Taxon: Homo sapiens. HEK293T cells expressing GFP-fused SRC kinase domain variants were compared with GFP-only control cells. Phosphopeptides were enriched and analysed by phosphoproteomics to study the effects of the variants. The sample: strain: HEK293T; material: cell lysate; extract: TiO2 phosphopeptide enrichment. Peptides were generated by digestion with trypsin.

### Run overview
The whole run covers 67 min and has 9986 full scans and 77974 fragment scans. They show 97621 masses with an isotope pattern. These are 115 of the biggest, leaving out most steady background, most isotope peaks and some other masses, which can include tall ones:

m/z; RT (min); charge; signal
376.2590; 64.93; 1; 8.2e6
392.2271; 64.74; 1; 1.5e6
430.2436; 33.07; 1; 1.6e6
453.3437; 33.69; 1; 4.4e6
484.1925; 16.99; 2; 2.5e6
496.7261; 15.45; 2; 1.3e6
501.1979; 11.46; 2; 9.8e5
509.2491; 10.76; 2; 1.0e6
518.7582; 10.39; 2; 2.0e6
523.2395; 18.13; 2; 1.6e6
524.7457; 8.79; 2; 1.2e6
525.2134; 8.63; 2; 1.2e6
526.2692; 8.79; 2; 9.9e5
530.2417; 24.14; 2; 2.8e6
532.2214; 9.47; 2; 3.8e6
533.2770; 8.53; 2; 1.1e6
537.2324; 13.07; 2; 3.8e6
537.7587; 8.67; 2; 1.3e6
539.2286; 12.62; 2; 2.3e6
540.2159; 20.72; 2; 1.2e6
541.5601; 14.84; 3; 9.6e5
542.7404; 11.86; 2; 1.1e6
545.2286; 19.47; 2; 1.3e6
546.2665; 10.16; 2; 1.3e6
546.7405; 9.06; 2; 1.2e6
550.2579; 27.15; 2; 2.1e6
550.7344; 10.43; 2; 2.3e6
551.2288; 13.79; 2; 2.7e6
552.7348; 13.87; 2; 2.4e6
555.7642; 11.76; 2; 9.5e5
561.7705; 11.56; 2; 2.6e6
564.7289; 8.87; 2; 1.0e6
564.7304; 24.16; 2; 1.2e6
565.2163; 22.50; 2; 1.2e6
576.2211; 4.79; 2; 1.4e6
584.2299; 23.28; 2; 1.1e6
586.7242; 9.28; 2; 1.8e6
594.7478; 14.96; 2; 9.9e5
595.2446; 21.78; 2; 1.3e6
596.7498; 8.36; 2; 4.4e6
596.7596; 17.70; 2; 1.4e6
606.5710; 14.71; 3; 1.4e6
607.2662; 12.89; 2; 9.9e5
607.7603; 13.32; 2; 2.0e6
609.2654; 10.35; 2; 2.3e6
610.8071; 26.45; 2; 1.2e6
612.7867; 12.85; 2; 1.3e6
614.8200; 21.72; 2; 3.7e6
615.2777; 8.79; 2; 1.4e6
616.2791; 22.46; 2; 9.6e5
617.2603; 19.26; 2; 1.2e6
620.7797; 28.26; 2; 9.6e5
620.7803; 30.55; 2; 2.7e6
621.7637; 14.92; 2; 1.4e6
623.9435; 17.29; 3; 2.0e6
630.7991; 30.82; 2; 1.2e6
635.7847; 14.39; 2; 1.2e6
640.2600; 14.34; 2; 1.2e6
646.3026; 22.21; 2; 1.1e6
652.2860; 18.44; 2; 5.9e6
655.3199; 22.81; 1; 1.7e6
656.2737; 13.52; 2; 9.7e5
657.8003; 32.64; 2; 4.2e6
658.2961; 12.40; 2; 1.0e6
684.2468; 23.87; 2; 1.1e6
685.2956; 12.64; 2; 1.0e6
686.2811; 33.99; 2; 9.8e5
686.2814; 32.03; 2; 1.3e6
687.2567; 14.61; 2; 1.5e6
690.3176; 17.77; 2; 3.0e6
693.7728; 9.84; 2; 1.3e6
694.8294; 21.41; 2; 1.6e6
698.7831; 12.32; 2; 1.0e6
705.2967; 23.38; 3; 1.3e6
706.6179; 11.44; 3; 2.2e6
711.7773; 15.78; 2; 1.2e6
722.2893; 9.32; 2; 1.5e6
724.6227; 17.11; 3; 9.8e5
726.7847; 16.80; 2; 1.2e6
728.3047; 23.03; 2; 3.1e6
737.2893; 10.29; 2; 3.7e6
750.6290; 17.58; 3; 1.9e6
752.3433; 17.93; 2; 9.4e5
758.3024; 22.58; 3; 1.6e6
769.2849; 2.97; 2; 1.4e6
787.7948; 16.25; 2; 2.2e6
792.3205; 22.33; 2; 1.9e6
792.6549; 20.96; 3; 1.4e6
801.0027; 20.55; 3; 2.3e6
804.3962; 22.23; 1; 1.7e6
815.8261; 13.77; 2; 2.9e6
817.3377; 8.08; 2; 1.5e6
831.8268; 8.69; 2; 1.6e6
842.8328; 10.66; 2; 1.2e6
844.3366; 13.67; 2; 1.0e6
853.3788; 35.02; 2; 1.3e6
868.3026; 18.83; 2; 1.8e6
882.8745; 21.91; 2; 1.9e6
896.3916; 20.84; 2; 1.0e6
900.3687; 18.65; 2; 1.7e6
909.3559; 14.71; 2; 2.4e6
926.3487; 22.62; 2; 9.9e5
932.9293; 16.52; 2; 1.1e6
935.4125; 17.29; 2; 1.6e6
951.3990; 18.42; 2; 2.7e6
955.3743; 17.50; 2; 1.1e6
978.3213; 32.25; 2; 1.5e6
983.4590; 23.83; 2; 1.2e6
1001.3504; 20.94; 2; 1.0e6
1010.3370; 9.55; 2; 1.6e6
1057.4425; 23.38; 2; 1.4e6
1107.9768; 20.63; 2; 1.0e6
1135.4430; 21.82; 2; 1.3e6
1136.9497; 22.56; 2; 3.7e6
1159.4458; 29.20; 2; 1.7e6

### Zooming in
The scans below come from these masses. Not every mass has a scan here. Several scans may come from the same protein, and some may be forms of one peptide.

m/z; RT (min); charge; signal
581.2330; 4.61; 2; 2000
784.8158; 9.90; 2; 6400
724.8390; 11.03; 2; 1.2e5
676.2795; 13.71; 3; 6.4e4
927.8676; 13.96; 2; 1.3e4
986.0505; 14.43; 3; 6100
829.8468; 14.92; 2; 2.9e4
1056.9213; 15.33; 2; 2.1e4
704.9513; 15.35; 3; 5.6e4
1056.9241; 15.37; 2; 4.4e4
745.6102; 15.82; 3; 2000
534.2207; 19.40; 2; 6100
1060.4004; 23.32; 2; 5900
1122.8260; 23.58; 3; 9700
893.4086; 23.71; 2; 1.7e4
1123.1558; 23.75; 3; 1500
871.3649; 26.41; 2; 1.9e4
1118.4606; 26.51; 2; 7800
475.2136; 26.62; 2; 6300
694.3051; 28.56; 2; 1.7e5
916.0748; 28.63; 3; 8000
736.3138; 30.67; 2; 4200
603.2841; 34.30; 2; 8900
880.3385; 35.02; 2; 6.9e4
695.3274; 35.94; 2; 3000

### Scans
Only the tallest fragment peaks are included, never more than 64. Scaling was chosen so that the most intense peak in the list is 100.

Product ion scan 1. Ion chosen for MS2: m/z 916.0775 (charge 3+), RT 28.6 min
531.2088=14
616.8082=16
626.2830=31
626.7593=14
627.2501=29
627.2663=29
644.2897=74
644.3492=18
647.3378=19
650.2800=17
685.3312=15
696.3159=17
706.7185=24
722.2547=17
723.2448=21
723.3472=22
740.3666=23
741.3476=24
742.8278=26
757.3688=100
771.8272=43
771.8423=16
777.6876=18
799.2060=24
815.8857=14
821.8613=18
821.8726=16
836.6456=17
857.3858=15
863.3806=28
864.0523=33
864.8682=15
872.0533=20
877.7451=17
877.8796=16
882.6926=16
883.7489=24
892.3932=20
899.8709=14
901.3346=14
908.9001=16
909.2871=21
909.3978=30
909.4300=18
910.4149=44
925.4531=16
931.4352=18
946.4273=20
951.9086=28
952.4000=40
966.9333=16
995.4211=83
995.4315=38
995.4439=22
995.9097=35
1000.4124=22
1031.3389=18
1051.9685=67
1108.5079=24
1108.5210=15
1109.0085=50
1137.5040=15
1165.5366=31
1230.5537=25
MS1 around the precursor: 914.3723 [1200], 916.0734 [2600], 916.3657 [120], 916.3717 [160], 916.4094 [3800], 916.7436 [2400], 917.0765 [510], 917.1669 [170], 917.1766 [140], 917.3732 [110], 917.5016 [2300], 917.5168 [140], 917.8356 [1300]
ID: ASEENLLSSSSVPSADRDSS(ph)PTTNSK (60%); alternatively ASEENLLSSSSVPSADRDS(ph)SPTTNSK (15%); alternatively ASEENLLSSSSVPS(ph)ADRDSSPTTNSK (10%)
The doubt is over which residue is modified.
Source protein: Eukaryotic translation initiation factor 4E transporter (EIF4ENIF1, Q9NRA8)
Annotated peaks, taking the likeliest candidate: 531.2088: b5; 626.2830: b6-H2O; 627.2663: b6-NH3; 644.2897: b6; 647.3378: y6; 757.3688: b7; 771.8272: y14++; 815.8857: y16-H3PO4++; 857.3858: b17-NH3++; 863.3806: y24+++; 864.8682: y16++; 892.3932: y25+++; 899.8709: y17-NH3++; 910.4149: precursor-NH3+++; 931.4352: b9; 946.4273: y19-H3PO4++; 951.9086: y18++; 966.9333: b19++; 995.4211: y19++; 1051.9685: y20++; 1108.5079: y21++; 1109.0085: y21++ isotope; 1165.5366: y22++

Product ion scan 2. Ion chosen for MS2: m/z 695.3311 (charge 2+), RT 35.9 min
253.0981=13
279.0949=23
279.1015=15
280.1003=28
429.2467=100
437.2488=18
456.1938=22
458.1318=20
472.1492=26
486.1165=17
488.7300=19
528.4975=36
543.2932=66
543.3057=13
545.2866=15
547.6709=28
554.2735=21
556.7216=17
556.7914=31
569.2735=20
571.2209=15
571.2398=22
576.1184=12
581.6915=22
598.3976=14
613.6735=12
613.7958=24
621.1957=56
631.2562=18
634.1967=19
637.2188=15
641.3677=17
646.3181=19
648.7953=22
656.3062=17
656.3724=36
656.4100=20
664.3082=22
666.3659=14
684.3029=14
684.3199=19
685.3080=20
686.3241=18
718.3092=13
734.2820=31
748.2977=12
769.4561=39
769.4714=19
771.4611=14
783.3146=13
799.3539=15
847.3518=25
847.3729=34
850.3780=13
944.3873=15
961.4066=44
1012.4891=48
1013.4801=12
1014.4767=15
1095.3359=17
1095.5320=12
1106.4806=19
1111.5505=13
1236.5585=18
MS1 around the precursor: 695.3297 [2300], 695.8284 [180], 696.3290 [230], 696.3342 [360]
ID: YDVY(ph)LINPQGK (98%)
Source protein: Methyl-CpG-binding protein 2 (MECP2, P51608)
Annotated peaks: 279.0949: b2; 429.2467: y4; 458.1318: int(DVY(ph)); 543.2932: y5; 569.2735: int(VY(ph)LI); 571.2209: int(DVY(ph)L); 613.7958: y10++; 621.1957: b4; 656.3724: y6; 686.3241: precursor-H2O++; 734.2820: b5; 769.4561: y7; 847.3729: b6; 944.3873: b7-NH3; 961.4066: b7; 1012.4891: y8; 1111.5505: y9

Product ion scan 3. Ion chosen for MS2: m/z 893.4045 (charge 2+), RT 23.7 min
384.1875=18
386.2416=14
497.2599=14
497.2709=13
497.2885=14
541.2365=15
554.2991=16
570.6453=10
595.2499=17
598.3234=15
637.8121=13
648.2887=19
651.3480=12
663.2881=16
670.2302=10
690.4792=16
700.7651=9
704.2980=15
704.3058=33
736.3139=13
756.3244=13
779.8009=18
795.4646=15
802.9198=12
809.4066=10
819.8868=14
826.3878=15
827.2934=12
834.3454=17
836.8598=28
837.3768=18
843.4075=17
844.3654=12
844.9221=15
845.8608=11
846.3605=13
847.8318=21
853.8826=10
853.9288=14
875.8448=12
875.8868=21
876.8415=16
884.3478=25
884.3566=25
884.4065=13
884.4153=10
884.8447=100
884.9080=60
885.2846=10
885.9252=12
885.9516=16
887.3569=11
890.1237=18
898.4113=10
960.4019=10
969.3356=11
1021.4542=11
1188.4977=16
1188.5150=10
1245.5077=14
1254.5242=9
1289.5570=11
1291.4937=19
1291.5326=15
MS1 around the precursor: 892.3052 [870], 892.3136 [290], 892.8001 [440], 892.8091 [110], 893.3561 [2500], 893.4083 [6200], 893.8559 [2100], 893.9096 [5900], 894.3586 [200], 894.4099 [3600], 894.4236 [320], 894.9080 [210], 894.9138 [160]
ID: LPSAQTPNGTDY(ph)VASGK (45%); alternatively LPSAQTPNGTDYVAS(ph)GK (45%)
The doubt is over which residue is modified.
Source protein: Protein PRRC2C (PRRC2C, Q9Y520)
Annotated peaks, taking the likeliest candidate: 497.2709: b5; 598.3234: b6; 704.2980: y6; 736.3139: y14-NH3++; 809.4066: b8; 836.8598: y16++; 884.4065: precursor-H2O++; 884.9080: precursor-NH3++; 1188.4977: y11; 1289.5570: y12

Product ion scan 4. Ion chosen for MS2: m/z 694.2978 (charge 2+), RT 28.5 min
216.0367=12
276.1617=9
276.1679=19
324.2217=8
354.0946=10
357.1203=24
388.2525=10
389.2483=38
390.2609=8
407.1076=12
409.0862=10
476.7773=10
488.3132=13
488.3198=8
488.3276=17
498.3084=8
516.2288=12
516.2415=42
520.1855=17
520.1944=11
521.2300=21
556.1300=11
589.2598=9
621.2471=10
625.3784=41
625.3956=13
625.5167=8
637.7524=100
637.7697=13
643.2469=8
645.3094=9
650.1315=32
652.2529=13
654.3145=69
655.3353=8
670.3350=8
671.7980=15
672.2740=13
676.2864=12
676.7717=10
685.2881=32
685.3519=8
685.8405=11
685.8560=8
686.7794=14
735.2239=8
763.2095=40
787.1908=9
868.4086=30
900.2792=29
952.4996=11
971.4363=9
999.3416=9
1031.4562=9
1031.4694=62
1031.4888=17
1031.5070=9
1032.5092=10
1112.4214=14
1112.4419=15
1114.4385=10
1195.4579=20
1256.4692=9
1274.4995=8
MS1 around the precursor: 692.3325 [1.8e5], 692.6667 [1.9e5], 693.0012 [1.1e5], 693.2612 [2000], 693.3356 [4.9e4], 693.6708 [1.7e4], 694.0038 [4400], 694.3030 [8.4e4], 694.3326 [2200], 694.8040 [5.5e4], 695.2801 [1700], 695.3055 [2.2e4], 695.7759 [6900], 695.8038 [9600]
ID: IY(ph)YY(ph)HVITR (99%)
Source protein: Histone-lysine N-methyltransferase SETD2 (SETD2, Q9BYW2)
Annotated peaks: 276.1679: y2; 357.1203: b2; 389.2483: y3; 488.3198: y4; 516.2415: y7++; 520.1855: b3; 625.3784: y5; 637.7524: y8++; 645.3094: precursor-H3PO4++; 650.1315: int(Y(ph)YY(ph)); 685.2881: precursor-H2O++; 735.2239: a4; 763.2095: b4; 787.1908: int(Y(ph)YY(ph)H); 868.4086: y6; 900.2792: b5; 999.3416: b6; 1031.4694: y7; 1112.4214: b7; 1195.4579: b8-H2O; 1274.4995: y8

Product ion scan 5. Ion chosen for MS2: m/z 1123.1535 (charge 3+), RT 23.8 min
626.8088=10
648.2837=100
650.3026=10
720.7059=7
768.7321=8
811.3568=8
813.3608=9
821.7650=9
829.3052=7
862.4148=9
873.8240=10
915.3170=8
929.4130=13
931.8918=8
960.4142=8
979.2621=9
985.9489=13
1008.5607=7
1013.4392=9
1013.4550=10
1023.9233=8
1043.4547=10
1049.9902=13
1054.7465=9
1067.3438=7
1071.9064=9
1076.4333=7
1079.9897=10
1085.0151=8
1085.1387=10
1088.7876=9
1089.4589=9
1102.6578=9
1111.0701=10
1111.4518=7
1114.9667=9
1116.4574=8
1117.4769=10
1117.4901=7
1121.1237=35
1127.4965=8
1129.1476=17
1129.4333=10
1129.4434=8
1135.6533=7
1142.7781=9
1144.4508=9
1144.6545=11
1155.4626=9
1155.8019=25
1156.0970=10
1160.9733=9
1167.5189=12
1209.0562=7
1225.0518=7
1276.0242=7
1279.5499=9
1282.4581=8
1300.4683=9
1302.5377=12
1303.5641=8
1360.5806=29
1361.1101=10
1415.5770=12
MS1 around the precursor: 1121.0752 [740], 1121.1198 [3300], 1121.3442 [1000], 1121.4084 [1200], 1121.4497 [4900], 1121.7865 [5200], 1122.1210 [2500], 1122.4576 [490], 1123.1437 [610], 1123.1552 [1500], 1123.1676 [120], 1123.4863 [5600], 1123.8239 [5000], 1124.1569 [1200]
ID: NAEQN(deam)GPVDGQGDNPGPQAAEQGTDTAVPSDSDK (45%); alternatively N(deam)AEQNGPVDGQGDNPGPQAAEQGTDTAVPSDSDK (5%)
The doubt is over which residue is modified.
Source protein: Heat shock 70 kDa protein 4 (HSPA4, P34932), if the peptide is right
Annotated peaks, taking the likeliest candidate: 648.2837: y6; 811.3568: b8; 985.9489: y20++; 1085.1387: y33+++; 1111.4518: b11; 1117.4769: precursor-NH3+++; 1117.4901: y11-H2O; 1303.5641: y13-NH3

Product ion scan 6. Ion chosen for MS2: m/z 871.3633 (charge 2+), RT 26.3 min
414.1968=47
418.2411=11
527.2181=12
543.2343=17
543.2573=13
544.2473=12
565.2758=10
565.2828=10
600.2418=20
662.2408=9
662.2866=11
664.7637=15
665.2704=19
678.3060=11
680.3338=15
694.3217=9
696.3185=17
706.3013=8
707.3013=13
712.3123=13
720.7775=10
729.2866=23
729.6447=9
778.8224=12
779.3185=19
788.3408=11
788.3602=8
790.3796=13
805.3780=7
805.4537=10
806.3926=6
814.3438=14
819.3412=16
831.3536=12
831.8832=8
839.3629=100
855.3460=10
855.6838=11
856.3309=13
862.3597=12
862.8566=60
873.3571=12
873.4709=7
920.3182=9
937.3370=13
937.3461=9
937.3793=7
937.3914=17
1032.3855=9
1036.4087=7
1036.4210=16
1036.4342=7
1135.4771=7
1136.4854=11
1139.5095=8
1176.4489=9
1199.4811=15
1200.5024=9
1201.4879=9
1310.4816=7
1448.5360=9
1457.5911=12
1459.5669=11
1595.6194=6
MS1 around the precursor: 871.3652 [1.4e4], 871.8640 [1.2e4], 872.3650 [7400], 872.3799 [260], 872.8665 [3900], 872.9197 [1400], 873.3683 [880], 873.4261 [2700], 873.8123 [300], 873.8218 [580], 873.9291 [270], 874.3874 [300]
ID: NAVEEYVY(ph)EM(ox)RDK (99%)
Source protein: Heat shock 70 kDa protein 4 (HSPA4, P34932)
Annotated peaks: 414.1968: b4; 418.2411: y3; 543.2343: b5; 565.2758: y4; 600.2418: y8++; 664.7637: y9++; 665.2704: y9++ isotope; 678.3060: a6; 694.3217: y5; 706.3013: b6; 720.7775: y10-NH3++; 729.2866: y10++; 778.8224: y11++; 779.3185: y11++ isotope; 788.3408: b7-NH3; 805.3780: b7; 814.3438: y12++; 839.3629: precursor-CH4SO++; 862.3597: precursor-H2O++; 862.8566: precursor-NH3++; 920.3182: y6-NH3; 937.3461: y6; 1036.4210: y7; 1135.4771: y8-CH4SO; 1199.4811: y8; 1457.5911: y10; 1595.6194: b12

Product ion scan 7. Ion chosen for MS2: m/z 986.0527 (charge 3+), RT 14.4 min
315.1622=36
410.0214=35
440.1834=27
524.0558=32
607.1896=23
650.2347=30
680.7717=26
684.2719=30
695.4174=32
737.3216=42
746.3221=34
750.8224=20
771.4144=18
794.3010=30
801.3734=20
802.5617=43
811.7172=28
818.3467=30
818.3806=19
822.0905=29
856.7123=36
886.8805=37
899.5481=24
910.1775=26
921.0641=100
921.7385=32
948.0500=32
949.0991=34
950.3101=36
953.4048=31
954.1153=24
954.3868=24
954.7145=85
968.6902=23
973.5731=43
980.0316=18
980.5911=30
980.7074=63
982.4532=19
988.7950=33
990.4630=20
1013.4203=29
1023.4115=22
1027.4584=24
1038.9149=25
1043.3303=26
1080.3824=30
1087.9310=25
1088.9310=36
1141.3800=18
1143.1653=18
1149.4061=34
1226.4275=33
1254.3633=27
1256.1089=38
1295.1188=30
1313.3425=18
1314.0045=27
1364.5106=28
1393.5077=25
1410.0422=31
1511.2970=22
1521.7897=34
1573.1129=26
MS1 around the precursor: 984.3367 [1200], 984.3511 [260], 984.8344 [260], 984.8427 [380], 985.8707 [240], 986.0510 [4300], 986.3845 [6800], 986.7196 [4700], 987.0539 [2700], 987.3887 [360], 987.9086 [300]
ID: NNT(ph)AAETEDDES(ph)DGEDRGGGTSGSLRR (10%); alternatively NNTAAET(ph)EDDES(ph)DGEDRGGGTSGSLRR (10%); alternatively NNT(ph)AAETEDDESDGEDRGGGTSGS(ph)LRR (10%); alternatively NNT(ph)AAETEDDESDGEDRGGGTS(ph)GSLRR (10%)
The doubt is over which residue is modified.
Source protein: Nipped-B-like protein (NIPBL, Q6KC79), if the peptide is right
Annotated peaks, taking the likeliest candidate: 953.4048: precursor-H3PO4+++; 980.0316: precursor-H2O+++; 1023.4115: y19++; 1087.9310: y20++; 1141.3800: b10; 1364.5106: y25++

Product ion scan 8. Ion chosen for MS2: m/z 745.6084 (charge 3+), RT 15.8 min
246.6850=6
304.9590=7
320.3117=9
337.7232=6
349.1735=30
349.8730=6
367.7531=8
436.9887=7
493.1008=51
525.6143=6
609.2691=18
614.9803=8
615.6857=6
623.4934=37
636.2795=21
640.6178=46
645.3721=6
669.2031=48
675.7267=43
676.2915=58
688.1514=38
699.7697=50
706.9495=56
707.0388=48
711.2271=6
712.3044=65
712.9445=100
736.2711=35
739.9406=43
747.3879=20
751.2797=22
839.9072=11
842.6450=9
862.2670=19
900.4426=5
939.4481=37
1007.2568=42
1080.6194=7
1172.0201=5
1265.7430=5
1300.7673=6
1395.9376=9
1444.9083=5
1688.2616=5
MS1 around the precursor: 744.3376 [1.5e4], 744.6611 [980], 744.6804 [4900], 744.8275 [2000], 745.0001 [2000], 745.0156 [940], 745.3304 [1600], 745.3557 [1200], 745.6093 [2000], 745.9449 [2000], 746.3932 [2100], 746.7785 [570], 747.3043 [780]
ID: (pyro)-QRGS(ph)ETDT(ph)DSEIHESASDK (25%); alternatively (pyro)-QRGS(ph)ET(ph)DTDSEIHESASDK (15%); alternatively (pyro)-QRGSET(ph)DT(ph)DSEIHESASDK (10%)
The doubt is over which residue is modified.
Source protein: Protein PRRC2C (PRRC2C, Q9Y520), if the peptide is right
Annotated peaks, taking the likeliest candidate: 349.1735: y3; 609.2691: y11++; 636.2795: y6; 699.7697: y12++; 712.9445: precursor-H3PO4+++; 739.9406: precursor-NH3+++; 751.2797: b13-H3PO4++

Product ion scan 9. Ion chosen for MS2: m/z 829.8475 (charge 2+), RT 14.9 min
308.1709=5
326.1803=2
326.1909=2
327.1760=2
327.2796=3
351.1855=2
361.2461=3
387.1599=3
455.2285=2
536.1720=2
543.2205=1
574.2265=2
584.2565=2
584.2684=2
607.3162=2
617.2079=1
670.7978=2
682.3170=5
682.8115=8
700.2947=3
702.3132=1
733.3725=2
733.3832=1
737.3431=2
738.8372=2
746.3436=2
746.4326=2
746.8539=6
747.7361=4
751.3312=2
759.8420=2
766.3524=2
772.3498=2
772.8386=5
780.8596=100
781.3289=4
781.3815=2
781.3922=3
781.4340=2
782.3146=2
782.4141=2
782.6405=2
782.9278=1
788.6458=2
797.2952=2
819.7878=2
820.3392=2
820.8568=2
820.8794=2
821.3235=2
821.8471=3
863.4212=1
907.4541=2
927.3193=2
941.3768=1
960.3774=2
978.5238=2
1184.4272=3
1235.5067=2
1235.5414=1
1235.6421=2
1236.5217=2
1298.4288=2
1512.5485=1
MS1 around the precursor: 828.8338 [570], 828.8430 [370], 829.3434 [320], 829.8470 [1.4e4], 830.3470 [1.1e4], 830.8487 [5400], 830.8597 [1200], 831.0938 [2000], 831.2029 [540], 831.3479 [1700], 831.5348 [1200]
ID: S(ph)QKEEDEQEDLTK (99%)
Source protein: SWI/SNF complex subunit SMARCC1 (SMARCC1, Q92922)
Annotated peaks: 326.1803: b3-H3PO4; 361.2461: y3; 455.2285: b4-H3PO4; 536.1720: b4-NH3; 543.2205: b9-H3PO4++; 584.2684: b5-H3PO4; 682.3170: y11++; 733.3725: y6; 737.3431: y12-H2O++; 746.3436: y12++; 780.8596: precursor-H3PO4++; 821.3235: precursor-NH3++; 1235.5414: y10; 1298.4288: b10; 1512.5485: b12

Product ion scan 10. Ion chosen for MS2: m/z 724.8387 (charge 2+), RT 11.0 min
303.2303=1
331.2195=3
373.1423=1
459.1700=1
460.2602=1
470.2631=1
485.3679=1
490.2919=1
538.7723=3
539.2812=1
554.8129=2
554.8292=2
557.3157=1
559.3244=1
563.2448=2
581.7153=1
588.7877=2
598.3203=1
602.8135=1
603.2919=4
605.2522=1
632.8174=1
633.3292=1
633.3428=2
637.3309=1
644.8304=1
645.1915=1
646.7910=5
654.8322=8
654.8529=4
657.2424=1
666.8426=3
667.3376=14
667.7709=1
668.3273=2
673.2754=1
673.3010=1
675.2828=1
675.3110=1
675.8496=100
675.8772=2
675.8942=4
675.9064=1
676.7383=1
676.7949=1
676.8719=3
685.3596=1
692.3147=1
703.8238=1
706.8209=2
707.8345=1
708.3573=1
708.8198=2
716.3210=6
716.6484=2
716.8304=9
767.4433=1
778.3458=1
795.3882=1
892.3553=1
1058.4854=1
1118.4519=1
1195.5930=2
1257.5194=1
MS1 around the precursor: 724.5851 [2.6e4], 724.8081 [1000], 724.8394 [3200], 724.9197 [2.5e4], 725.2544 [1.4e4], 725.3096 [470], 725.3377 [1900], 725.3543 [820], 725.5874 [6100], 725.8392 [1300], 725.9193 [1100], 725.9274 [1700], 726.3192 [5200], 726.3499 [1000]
ID: NEEPVRS(ph)PERR (99%)
Source protein: SWI/SNF complex subunit SMARCC1 (SMARCC1, Q92922)
Annotated peaks: 331.2195: y2; 460.2602: y3; 538.7723: y8++; 557.3157: y4; 588.7877: b10-H3PO4++; 603.2919: y9++; 675.8496: precursor-H3PO4++; 716.3210: precursor-NH3++; 892.3553: b7; 1118.4519: b9; 1257.5194: b10-NH3

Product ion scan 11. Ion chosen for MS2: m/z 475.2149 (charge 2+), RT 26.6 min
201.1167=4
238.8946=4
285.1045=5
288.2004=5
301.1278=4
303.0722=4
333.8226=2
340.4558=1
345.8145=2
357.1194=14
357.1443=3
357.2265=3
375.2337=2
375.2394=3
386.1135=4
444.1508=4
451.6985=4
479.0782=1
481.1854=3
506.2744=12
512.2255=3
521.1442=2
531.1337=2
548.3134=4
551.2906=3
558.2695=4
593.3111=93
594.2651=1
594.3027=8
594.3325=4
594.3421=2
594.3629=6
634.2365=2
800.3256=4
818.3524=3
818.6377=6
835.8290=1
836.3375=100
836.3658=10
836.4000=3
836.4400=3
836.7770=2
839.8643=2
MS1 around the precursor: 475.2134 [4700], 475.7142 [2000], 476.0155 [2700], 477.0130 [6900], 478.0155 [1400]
ID: IY(ph)SMSLR (99%)
Source protein: PH-interacting protein (PHIP, Q8WWQ0)
Annotated peaks: 288.2004: y2; 357.1194: b2; 357.2265: y3-H2O; 375.2337: y3; 444.1508: b3; 506.2744: y4; 593.3111: y5; 836.3375: y6

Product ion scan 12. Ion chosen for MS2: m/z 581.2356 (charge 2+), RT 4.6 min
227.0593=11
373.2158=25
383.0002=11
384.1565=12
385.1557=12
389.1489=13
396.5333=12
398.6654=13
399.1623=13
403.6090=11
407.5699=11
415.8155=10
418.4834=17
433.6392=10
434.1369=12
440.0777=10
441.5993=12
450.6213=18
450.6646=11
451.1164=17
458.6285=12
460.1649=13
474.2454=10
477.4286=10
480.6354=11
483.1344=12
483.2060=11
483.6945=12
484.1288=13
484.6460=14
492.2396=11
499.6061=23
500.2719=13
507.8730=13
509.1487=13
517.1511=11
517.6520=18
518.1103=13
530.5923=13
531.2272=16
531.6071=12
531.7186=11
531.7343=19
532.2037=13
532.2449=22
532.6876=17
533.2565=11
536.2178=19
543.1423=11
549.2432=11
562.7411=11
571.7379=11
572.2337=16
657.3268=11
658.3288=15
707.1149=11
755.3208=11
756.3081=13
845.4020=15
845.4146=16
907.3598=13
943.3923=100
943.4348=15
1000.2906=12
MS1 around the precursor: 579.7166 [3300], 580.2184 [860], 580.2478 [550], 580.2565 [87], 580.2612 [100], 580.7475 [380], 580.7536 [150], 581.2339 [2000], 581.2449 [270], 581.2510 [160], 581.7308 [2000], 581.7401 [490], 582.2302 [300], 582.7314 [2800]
ID: AM(ox)STSQS(ph)PTR (70%); alternatively AM(ox)STS(ph)QSPTR (20%)
The doubt is over which residue is modified.
Source protein: Zinc finger protein with KRAB and SCAN domains 8 (ZKSCAN8, Q15776)
Annotated peaks, taking the likeliest candidate: 373.2158: y3; 389.1489: b4-H2O; 532.2449: precursor-H3PO4++; 572.2337: precursor-H2O++; 657.3268: y6-H3PO4; 755.3208: y6; 845.4146: y8-H3PO4; 943.3923: y8

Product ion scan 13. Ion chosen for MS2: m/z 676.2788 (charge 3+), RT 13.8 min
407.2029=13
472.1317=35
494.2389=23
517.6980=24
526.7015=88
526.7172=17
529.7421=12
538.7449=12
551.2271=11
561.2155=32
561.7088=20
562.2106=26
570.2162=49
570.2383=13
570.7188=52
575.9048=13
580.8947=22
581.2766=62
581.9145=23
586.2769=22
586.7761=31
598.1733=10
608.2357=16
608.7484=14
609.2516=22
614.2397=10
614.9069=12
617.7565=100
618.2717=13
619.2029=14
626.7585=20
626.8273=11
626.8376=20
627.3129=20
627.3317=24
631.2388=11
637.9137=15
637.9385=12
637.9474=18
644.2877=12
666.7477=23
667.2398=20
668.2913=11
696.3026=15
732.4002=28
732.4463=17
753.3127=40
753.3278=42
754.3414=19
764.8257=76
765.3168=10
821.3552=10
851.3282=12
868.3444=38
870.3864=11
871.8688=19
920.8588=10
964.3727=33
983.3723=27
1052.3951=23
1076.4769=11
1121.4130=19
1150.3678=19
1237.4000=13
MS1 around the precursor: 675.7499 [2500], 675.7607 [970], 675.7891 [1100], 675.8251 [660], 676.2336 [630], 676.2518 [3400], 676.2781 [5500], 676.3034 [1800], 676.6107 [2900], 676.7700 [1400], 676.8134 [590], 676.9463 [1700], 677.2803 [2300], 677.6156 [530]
ID: HM(ox)VHRLSS(ph)DDGDSSTMR (70%); alternatively HM(ox)VHRLS(ph)SDDGDSSTMR (25%)
The doubt is over which residue is modified.
Source protein: Nipped-B-like protein (NIPBL, Q6KC79)
Annotated peaks, taking the likeliest candidate: 407.2029: y3; 494.2389: y4; 526.7015: y10-H3PO4++; 570.2162: y11-H3PO4++; 570.7188: y11-H3PO4++ isotope; 581.2766: y5; 619.2029: y11++; 626.7585: y12-H3PO4++; 666.7477: y12-H2O++; 667.2398: y12-NH3++; 696.3026: y6; 753.3127: y7; 851.3282: y8-NH3; 868.3444: y8; 871.8688: y15++; 983.3723: y9; 1052.3951: y10-H3PO4; 1150.3678: y10; 1237.4000: y11

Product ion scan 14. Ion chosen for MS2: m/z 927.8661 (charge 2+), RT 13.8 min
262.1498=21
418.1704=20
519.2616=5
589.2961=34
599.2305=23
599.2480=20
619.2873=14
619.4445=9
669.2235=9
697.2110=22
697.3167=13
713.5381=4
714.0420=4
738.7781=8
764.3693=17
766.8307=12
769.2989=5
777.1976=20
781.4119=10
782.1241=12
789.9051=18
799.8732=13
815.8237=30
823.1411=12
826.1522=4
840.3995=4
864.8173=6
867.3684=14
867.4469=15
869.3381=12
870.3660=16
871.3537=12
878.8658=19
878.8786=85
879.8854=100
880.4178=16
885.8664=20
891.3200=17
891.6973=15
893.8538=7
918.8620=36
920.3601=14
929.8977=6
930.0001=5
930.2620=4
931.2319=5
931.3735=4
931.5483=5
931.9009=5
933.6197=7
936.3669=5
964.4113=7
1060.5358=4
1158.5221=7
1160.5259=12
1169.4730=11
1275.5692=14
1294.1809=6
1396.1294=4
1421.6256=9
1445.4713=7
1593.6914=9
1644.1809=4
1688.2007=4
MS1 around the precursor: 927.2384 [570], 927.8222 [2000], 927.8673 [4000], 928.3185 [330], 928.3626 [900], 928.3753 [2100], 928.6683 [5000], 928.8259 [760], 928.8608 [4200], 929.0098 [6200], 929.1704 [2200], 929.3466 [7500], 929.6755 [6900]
ID: KHS(ph)PS(ph)PPPPT(ph)PTESR (45%)
Source protein: SWI/SNF complex subunit SMARCC1 (SMARCC1, Q92922), if the peptide is right
Annotated peaks: 262.1498: y2; 589.2961: y5; 599.2305: b5-H3PO4; 697.2110: b5; 867.3684: y7; 878.8786: precursor-H3PO4++; 891.3200: b7; 918.8620: precursor-H2O++; 964.4113: y8; 1060.5358: y10-H3PO4; 1158.5221: y10

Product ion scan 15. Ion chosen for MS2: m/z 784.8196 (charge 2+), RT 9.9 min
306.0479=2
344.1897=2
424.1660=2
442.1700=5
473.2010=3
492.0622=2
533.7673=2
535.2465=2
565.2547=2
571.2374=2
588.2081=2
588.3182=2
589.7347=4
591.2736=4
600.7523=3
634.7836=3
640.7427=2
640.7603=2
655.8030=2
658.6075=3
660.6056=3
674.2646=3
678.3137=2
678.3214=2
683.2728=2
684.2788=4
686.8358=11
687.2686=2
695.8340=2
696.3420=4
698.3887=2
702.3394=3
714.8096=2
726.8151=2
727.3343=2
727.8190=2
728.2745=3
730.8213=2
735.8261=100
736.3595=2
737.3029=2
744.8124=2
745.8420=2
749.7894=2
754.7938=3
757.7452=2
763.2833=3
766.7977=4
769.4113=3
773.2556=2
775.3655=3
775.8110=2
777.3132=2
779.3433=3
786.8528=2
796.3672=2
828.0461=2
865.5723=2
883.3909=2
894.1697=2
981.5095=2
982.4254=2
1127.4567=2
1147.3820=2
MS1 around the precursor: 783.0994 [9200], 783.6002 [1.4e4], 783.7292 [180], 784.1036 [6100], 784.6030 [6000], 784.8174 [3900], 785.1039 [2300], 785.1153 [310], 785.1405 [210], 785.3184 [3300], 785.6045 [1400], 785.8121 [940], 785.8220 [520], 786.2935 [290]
ID: AMSTS(ph)QSPTRS(ph)QK (60%); alternatively AMSTSQS(ph)PTRS(ph)QK (25%)
The doubt is over which residue is modified.
Source protein: Zinc finger protein with KRAB and SCAN domains 8 (ZKSCAN8, Q15776)
Annotated peaks, taking the likeliest candidate: 344.1897: y3-H3PO4; 442.1700: y3; 589.7347: y9++; 591.2736: y10-H3PO4++; 634.7836: y11-H3PO4++; 698.3887: y6-H3PO4; 735.8261: precursor-H3PO4++; 773.2556: b7; 775.8110: precursor-H2O++; 779.3433: y6-NH3; 796.3672: y6; 1127.4567: b10

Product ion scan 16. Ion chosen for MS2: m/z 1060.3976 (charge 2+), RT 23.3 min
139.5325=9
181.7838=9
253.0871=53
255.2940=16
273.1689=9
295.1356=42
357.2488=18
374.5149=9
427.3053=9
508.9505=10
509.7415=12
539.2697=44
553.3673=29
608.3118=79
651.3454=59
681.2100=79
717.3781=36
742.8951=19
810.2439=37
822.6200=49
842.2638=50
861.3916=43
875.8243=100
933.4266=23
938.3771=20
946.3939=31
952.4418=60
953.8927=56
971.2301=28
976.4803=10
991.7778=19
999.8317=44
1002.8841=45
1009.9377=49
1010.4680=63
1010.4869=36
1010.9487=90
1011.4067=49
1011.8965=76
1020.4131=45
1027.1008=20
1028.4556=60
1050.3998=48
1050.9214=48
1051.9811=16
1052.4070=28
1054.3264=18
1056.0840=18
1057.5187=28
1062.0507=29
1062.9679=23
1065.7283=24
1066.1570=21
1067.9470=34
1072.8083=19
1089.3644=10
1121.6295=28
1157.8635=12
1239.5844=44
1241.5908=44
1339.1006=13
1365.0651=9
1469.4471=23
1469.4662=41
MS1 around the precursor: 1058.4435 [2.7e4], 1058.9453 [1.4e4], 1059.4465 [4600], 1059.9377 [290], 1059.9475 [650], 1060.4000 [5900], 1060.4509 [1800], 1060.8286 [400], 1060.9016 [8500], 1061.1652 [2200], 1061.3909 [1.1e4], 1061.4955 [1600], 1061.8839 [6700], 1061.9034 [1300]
ID: DHANY(ph)EEDENGDIT(ph)PIK (90%)
Source protein: M-phase phosphoprotein 6 (MPHOSPH6, Q99547)
Annotated peaks: 357.2488: y3; 553.3673: y5-H3PO4; 651.3454: y5; 810.2439: b6; 953.8927: y16-H3PO4++; 1002.8841: y16++; 1011.4067: precursor-H3PO4++; 1469.4471: b12

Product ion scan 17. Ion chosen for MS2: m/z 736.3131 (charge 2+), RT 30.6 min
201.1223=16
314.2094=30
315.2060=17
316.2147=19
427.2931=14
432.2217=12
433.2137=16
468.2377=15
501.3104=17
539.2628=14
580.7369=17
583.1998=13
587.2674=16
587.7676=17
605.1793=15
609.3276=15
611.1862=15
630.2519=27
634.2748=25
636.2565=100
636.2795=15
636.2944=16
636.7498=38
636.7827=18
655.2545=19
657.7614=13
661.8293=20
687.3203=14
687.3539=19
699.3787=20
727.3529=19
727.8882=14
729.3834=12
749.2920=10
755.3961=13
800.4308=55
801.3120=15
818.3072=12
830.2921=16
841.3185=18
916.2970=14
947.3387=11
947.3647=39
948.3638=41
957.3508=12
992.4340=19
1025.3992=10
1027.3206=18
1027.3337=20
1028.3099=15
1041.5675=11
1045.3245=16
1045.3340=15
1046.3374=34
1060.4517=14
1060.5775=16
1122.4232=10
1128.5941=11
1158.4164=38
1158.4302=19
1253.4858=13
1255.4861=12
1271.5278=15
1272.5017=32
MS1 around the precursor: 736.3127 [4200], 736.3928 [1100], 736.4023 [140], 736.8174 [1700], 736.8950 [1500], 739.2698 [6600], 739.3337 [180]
ID: SILLES(ph)DNEDEK (99%)
Source protein: Tau-tubulin kinase 2 (TTBK2, Q6IQ55)
Annotated peaks: 201.1223: b2; 314.2094: b3; 427.2931: b4; 587.2674: y10-H3PO4++; 587.7676: y10-H3PO4++ isotope; 634.2748: y5; 636.2565: y10++; 687.3203: precursor-H3PO4++; 749.2920: y6; 818.3072: y7-H3PO4; 916.2970: y7; 947.3647: y8-H3PO4; 948.3638: y8-H3PO4 isotope; 1027.3206: y8-H2O; 1028.3099: y8-NH3; 1045.3340: y8; 1060.4517: y9-H3PO4; 1158.4164: y9; 1253.4858: y10-H2O; 1271.5278: y10

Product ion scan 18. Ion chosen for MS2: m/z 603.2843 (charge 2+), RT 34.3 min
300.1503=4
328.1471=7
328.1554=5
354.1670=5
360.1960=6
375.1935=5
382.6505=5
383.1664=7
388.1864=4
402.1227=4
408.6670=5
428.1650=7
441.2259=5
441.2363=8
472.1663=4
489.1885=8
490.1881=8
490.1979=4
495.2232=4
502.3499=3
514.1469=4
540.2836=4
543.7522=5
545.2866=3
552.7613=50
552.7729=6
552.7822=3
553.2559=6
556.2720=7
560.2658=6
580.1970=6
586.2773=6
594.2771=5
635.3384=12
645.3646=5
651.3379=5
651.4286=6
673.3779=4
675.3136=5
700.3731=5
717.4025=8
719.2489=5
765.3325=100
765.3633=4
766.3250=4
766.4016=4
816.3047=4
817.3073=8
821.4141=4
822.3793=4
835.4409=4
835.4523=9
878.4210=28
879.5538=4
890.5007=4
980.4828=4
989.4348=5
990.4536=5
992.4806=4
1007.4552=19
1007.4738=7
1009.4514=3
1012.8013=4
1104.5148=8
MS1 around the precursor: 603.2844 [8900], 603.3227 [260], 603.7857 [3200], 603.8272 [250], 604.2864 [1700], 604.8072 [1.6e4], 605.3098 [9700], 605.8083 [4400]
ID: TPEIYLAY(ph)R (98%)
Source protein: SWI/SNF complex subunit SMARCC1 (SMARCC1, Q92922) (or a close relative)
Annotated peaks: 300.1503: a3; 328.1471: b3; 383.1664: y5++; 441.2363: b4; 472.1663: y3-NH3; 489.1885: y3; 495.2232: y7-H2O++; 543.7522: y8-H2O++; 552.7613: y8++; 586.2773: b5-H2O; 594.2771: precursor-H2O++; 765.3325: y5; 878.4210: y6; 989.4348: y7-H2O; 1007.4552: y7; 1104.5148: y8

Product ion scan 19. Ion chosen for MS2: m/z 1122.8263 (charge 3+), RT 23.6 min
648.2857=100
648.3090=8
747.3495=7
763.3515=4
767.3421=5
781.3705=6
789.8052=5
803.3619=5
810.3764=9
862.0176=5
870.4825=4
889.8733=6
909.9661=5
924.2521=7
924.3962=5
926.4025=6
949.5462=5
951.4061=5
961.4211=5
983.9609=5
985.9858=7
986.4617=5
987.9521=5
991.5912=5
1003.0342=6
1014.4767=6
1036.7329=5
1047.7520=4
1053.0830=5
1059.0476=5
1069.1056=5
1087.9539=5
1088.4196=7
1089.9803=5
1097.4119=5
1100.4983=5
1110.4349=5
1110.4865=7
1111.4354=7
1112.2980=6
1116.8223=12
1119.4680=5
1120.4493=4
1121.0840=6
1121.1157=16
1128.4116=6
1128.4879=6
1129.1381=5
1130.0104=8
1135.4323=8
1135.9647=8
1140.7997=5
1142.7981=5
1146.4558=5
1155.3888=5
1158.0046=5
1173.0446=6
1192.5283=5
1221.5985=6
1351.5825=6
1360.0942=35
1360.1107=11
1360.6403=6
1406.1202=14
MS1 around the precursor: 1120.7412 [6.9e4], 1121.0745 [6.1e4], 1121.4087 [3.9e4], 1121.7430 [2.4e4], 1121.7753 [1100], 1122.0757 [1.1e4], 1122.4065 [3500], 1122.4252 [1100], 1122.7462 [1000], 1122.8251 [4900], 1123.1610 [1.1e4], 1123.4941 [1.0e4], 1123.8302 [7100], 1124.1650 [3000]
ID: NAEQNGPVDGQGDNPGPQAAEQGTDTAVPSDSDK (60%)
Source protein: Heat shock 70 kDa protein 4 (HSPA4, P34932), if the peptide is right
Annotated peaks: 648.2857: y6; 747.3495: y7; 810.3764: b8; 1100.4983: y22++; 1110.4865: b11; 1116.8223: precursor-H2O+++; 1192.5283: y12

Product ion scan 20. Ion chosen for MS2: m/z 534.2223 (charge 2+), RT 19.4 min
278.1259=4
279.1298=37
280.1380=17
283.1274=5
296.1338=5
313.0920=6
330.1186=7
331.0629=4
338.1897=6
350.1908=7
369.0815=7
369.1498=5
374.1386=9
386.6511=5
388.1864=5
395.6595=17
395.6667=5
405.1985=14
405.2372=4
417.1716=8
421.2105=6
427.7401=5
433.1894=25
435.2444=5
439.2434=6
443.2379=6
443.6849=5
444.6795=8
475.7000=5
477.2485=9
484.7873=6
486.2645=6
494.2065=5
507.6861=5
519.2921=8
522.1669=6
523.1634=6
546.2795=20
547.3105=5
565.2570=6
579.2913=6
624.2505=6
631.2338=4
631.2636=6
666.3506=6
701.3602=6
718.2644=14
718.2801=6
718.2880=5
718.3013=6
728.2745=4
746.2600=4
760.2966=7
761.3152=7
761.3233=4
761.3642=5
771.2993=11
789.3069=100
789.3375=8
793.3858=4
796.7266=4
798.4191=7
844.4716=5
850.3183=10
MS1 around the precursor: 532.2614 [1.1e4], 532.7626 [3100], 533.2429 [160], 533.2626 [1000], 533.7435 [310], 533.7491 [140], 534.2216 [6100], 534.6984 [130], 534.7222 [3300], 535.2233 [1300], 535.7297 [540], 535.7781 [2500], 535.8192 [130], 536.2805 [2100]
ID: ASHHIY(ph)PY (95%)
Source protein: SWI/SNF complex subunit SMARCC1 (SMARCC1, Q92922)
Annotated peaks: 278.1259: b3-H2O; 279.1298: y2; 296.1338: b3; 386.6511: y5++; 405.1985: a4; 433.1894: b4; 443.6849: b7++; 522.1669: y3; 546.2795: b5; 631.2338: int(HHIY(ph)); 761.3152: a6; 771.2993: b6-H2O; 789.3069: b6

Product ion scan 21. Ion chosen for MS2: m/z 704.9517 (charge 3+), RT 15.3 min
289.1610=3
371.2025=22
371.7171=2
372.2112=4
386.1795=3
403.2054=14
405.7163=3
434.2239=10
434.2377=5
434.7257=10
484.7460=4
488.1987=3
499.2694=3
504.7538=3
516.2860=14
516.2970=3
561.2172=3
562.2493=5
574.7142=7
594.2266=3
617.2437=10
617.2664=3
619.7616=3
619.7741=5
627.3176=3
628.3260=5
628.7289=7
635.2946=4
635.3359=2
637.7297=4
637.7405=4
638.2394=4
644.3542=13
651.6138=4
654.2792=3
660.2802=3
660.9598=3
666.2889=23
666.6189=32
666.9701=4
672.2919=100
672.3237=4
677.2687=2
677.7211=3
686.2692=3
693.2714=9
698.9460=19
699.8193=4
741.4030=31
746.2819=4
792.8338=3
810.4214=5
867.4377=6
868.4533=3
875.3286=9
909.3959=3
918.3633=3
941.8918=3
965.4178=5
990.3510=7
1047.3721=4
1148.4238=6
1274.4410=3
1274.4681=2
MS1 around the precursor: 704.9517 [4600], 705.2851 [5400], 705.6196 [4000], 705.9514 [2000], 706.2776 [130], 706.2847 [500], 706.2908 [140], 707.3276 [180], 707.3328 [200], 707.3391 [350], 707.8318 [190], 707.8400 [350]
ID: DDKEEEEDGTGS(ph)PQLNNR (99%)
Source protein: Beta-arrestin-1 (ARRB1, P49407)
Annotated peaks: 289.1610: y2; 371.2025: y6++; 386.1795: y3-NH3; 403.2054: y3; 405.7163: y7-H3PO4++; 434.2239: y8-H3PO4++; 434.7257: y8-H3PO4++ isotope; 484.7460: y9-H3PO4++; 488.1987: b4; 499.2694: y4-NH3; 516.2860: y4; 562.2493: y10++; 574.7142: b10++; 594.2266: b11-H2O++; 617.2437: b5; 619.7616: y11++; 627.3176: y5-NH3; 635.2946: y12-H3PO4++; 637.7405: b12-H3PO4++; 638.2394: b12-H3PO4++ isotope; 644.3542: y5; 672.2919: precursor-H3PO4+++; 677.7211: b12-H2O++; 686.2692: b13-H3PO4++; 698.9460: precursor-H2O+++; 699.8193: y13-H3PO4++; 741.4030: y6; 746.2819: b6; 810.4214: y7-H3PO4; 867.4377: y8-H3PO4; 875.3286: b7; 941.8918: y16++; 965.4178: y8; 990.3510: b8; 1047.3721: b9; 1148.4238: b10; 1274.4681: b12-H3PO4

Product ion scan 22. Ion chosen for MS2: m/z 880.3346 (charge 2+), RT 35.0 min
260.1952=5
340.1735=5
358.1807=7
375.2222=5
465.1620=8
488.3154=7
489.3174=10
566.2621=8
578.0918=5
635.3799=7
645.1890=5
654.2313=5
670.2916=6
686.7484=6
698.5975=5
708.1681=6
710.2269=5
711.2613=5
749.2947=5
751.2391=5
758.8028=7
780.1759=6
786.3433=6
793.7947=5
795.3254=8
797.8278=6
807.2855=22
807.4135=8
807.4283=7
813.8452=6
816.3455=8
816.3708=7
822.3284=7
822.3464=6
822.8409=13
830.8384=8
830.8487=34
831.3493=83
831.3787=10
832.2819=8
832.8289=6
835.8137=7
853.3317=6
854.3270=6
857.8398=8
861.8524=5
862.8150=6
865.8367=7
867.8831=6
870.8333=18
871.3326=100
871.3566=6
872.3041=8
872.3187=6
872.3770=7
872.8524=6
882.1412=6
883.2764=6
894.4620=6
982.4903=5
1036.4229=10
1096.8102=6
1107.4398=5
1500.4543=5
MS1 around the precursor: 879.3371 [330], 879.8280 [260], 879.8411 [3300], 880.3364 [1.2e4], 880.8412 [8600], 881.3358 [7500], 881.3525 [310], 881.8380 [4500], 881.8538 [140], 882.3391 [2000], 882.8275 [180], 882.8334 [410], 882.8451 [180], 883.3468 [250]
ID: S(ph)MGETES(ph)GDAFLDLK (45%); alternatively SMGET(ph)ES(ph)GDAFLDLK (30%); alternatively S(ph)MGET(ph)ESGDAFLDLK (15%)
The doubt is over which residue is modified.
Source protein: Eukaryotic translation initiation factor 4E transporter (EIF4ENIF1, Q9NRA8)
Annotated peaks, taking the likeliest candidate: 260.1952: y2; 375.2222: y3; 635.3799: y5; 831.3493: precursor-H3PO4++; 871.3326: precursor-H2O++; 1500.4543: b13

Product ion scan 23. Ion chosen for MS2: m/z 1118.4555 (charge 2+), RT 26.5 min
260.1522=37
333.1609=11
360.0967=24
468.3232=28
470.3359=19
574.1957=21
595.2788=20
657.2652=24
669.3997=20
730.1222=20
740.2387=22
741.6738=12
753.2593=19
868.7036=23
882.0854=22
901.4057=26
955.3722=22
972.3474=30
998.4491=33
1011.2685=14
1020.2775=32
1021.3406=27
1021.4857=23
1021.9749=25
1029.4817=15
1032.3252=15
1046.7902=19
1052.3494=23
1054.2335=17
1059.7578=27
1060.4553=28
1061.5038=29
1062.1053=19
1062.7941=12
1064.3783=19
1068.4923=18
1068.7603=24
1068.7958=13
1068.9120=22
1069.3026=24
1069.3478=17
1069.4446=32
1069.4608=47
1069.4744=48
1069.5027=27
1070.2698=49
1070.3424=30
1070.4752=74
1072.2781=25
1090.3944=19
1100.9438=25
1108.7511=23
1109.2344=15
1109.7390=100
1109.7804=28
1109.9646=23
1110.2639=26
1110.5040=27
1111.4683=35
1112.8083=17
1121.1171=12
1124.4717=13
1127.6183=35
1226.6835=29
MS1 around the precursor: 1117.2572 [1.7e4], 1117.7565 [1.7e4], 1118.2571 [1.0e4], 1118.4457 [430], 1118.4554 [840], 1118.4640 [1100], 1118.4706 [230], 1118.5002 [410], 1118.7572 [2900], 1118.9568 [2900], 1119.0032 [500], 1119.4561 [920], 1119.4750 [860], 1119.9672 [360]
ID: S(ph)QSESS(ph)DEVTELDLSHGKK (25%); alternatively S(ph)QS(ph)ESSDEVTELDLSHGKK (20%); alternatively S(ph)QSES(ph)SDEVTELDLSHGKK (15%)
The doubt is over which residue is modified.
Source protein: C2 domain-containing protein 5 (C2CD5, Q86YS7), if the peptide is right
Annotated peaks, taking the likeliest candidate: 669.3997: y6; 972.3474: b17-H2O++; 1069.4744: precursor-H3PO4++; 1109.9646: precursor-NH3++; 1127.6183: y10; 1226.6835: y11

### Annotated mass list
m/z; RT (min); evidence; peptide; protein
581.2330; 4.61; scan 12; AM(ox)STSQS(ph)PTR (site uncertain); ZKSCAN8
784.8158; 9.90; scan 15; AMSTS(ph)QSPTRS(ph)QK (site uncertain); ZKSCAN8
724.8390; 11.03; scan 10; NEEPVRS(ph)PERR; SMARCC1
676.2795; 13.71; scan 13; HM(ox)VHRLSS(ph)DDGDSSTMR (site uncertain); NIPBL
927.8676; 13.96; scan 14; KHS(ph)PS(ph)PPPPT(ph)PTESR (only a guess); SMARCC1, if the peptide is right
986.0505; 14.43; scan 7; NNT(ph)AAETEDDES(ph)DGEDRGGGTSGSLRR (only a guess); NIPBL, if the peptide is right
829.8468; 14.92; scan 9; S(ph)QKEEDEQEDLTK; SMARCC1
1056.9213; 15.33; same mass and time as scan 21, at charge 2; DDKEEEEDGTGS(ph)PQLNNR; ARRB1
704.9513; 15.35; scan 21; DDKEEEEDGTGS(ph)PQLNNR; ARRB1
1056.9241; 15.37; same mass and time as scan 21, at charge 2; DDKEEEEDGTGS(ph)PQLNNR; ARRB1
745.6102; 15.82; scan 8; (pyro)-QRGS(ph)ETDT(ph)DSEIHESASDK (only a guess); PRRC2C, if the peptide is right
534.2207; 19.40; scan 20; ASHHIY(ph)PY; SMARCC1
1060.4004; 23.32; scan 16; DHANY(ph)EEDENGDIT(ph)PIK; MPHOSPH6
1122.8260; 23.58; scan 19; NAEQNGPVDGQGDNPGPQAAEQGTDTAVPSDSDK (uncertain); HSPA4, if the peptide is right
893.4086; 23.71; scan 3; LPSAQTPNGTDY(ph)VASGK (site uncertain); PRRC2C
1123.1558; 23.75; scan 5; NAEQN(deam)GPVDGQGDNPGPQAAEQGTDTAVPSDSDK (only a guess); HSPA4, if the peptide is right
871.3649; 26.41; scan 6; NAVEEYVY(ph)EM(ox)RDK; HSPA4
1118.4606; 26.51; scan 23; S(ph)QSESS(ph)DEVTELDLSHGKK (only a guess); C2CD5, if the peptide is right
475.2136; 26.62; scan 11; IY(ph)SMSLR; PHIP
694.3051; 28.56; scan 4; IY(ph)YY(ph)HVITR; SETD2
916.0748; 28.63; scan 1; ASEENLLSSSSVPSADRDSS(ph)PTTNSK (site uncertain); EIF4ENIF1
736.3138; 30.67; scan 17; SILLES(ph)DNEDEK; TTBK2
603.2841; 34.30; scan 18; TPEIYLAY(ph)R; SMARCC1 (or a close relative)
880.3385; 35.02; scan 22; S(ph)MGETES(ph)GDAFLDLK (site uncertain); EIF4ENIF1
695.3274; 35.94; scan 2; YDVY(ph)LINPQGK; MECP2

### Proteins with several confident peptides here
- Scans 1 and 22: 2 peptides of Eukaryotic translation initiation factor 4E transporter (EIF4ENIF1, Q9NRA8). These scans cover residues 5-19 and 733-758 of its 985 residues.
- Scans 9, 10, 18 and 20: 4 peptides of SWI/SNF complex subunit SMARCC1 (SMARCC1, Q92922). These scans cover residues 202-209, 304-314, 357-369 and 483-491 of its 1105 residues. 1 of the peptides could also come from a close relative. Scan 14 may belong here too.
- Scans 12 and 15: 2 peptides of Zinc finger protein with KRAB and SCAN domains 8 (ZKSCAN8, Q15776). These scans cover residues 187-199 of its 578 residues.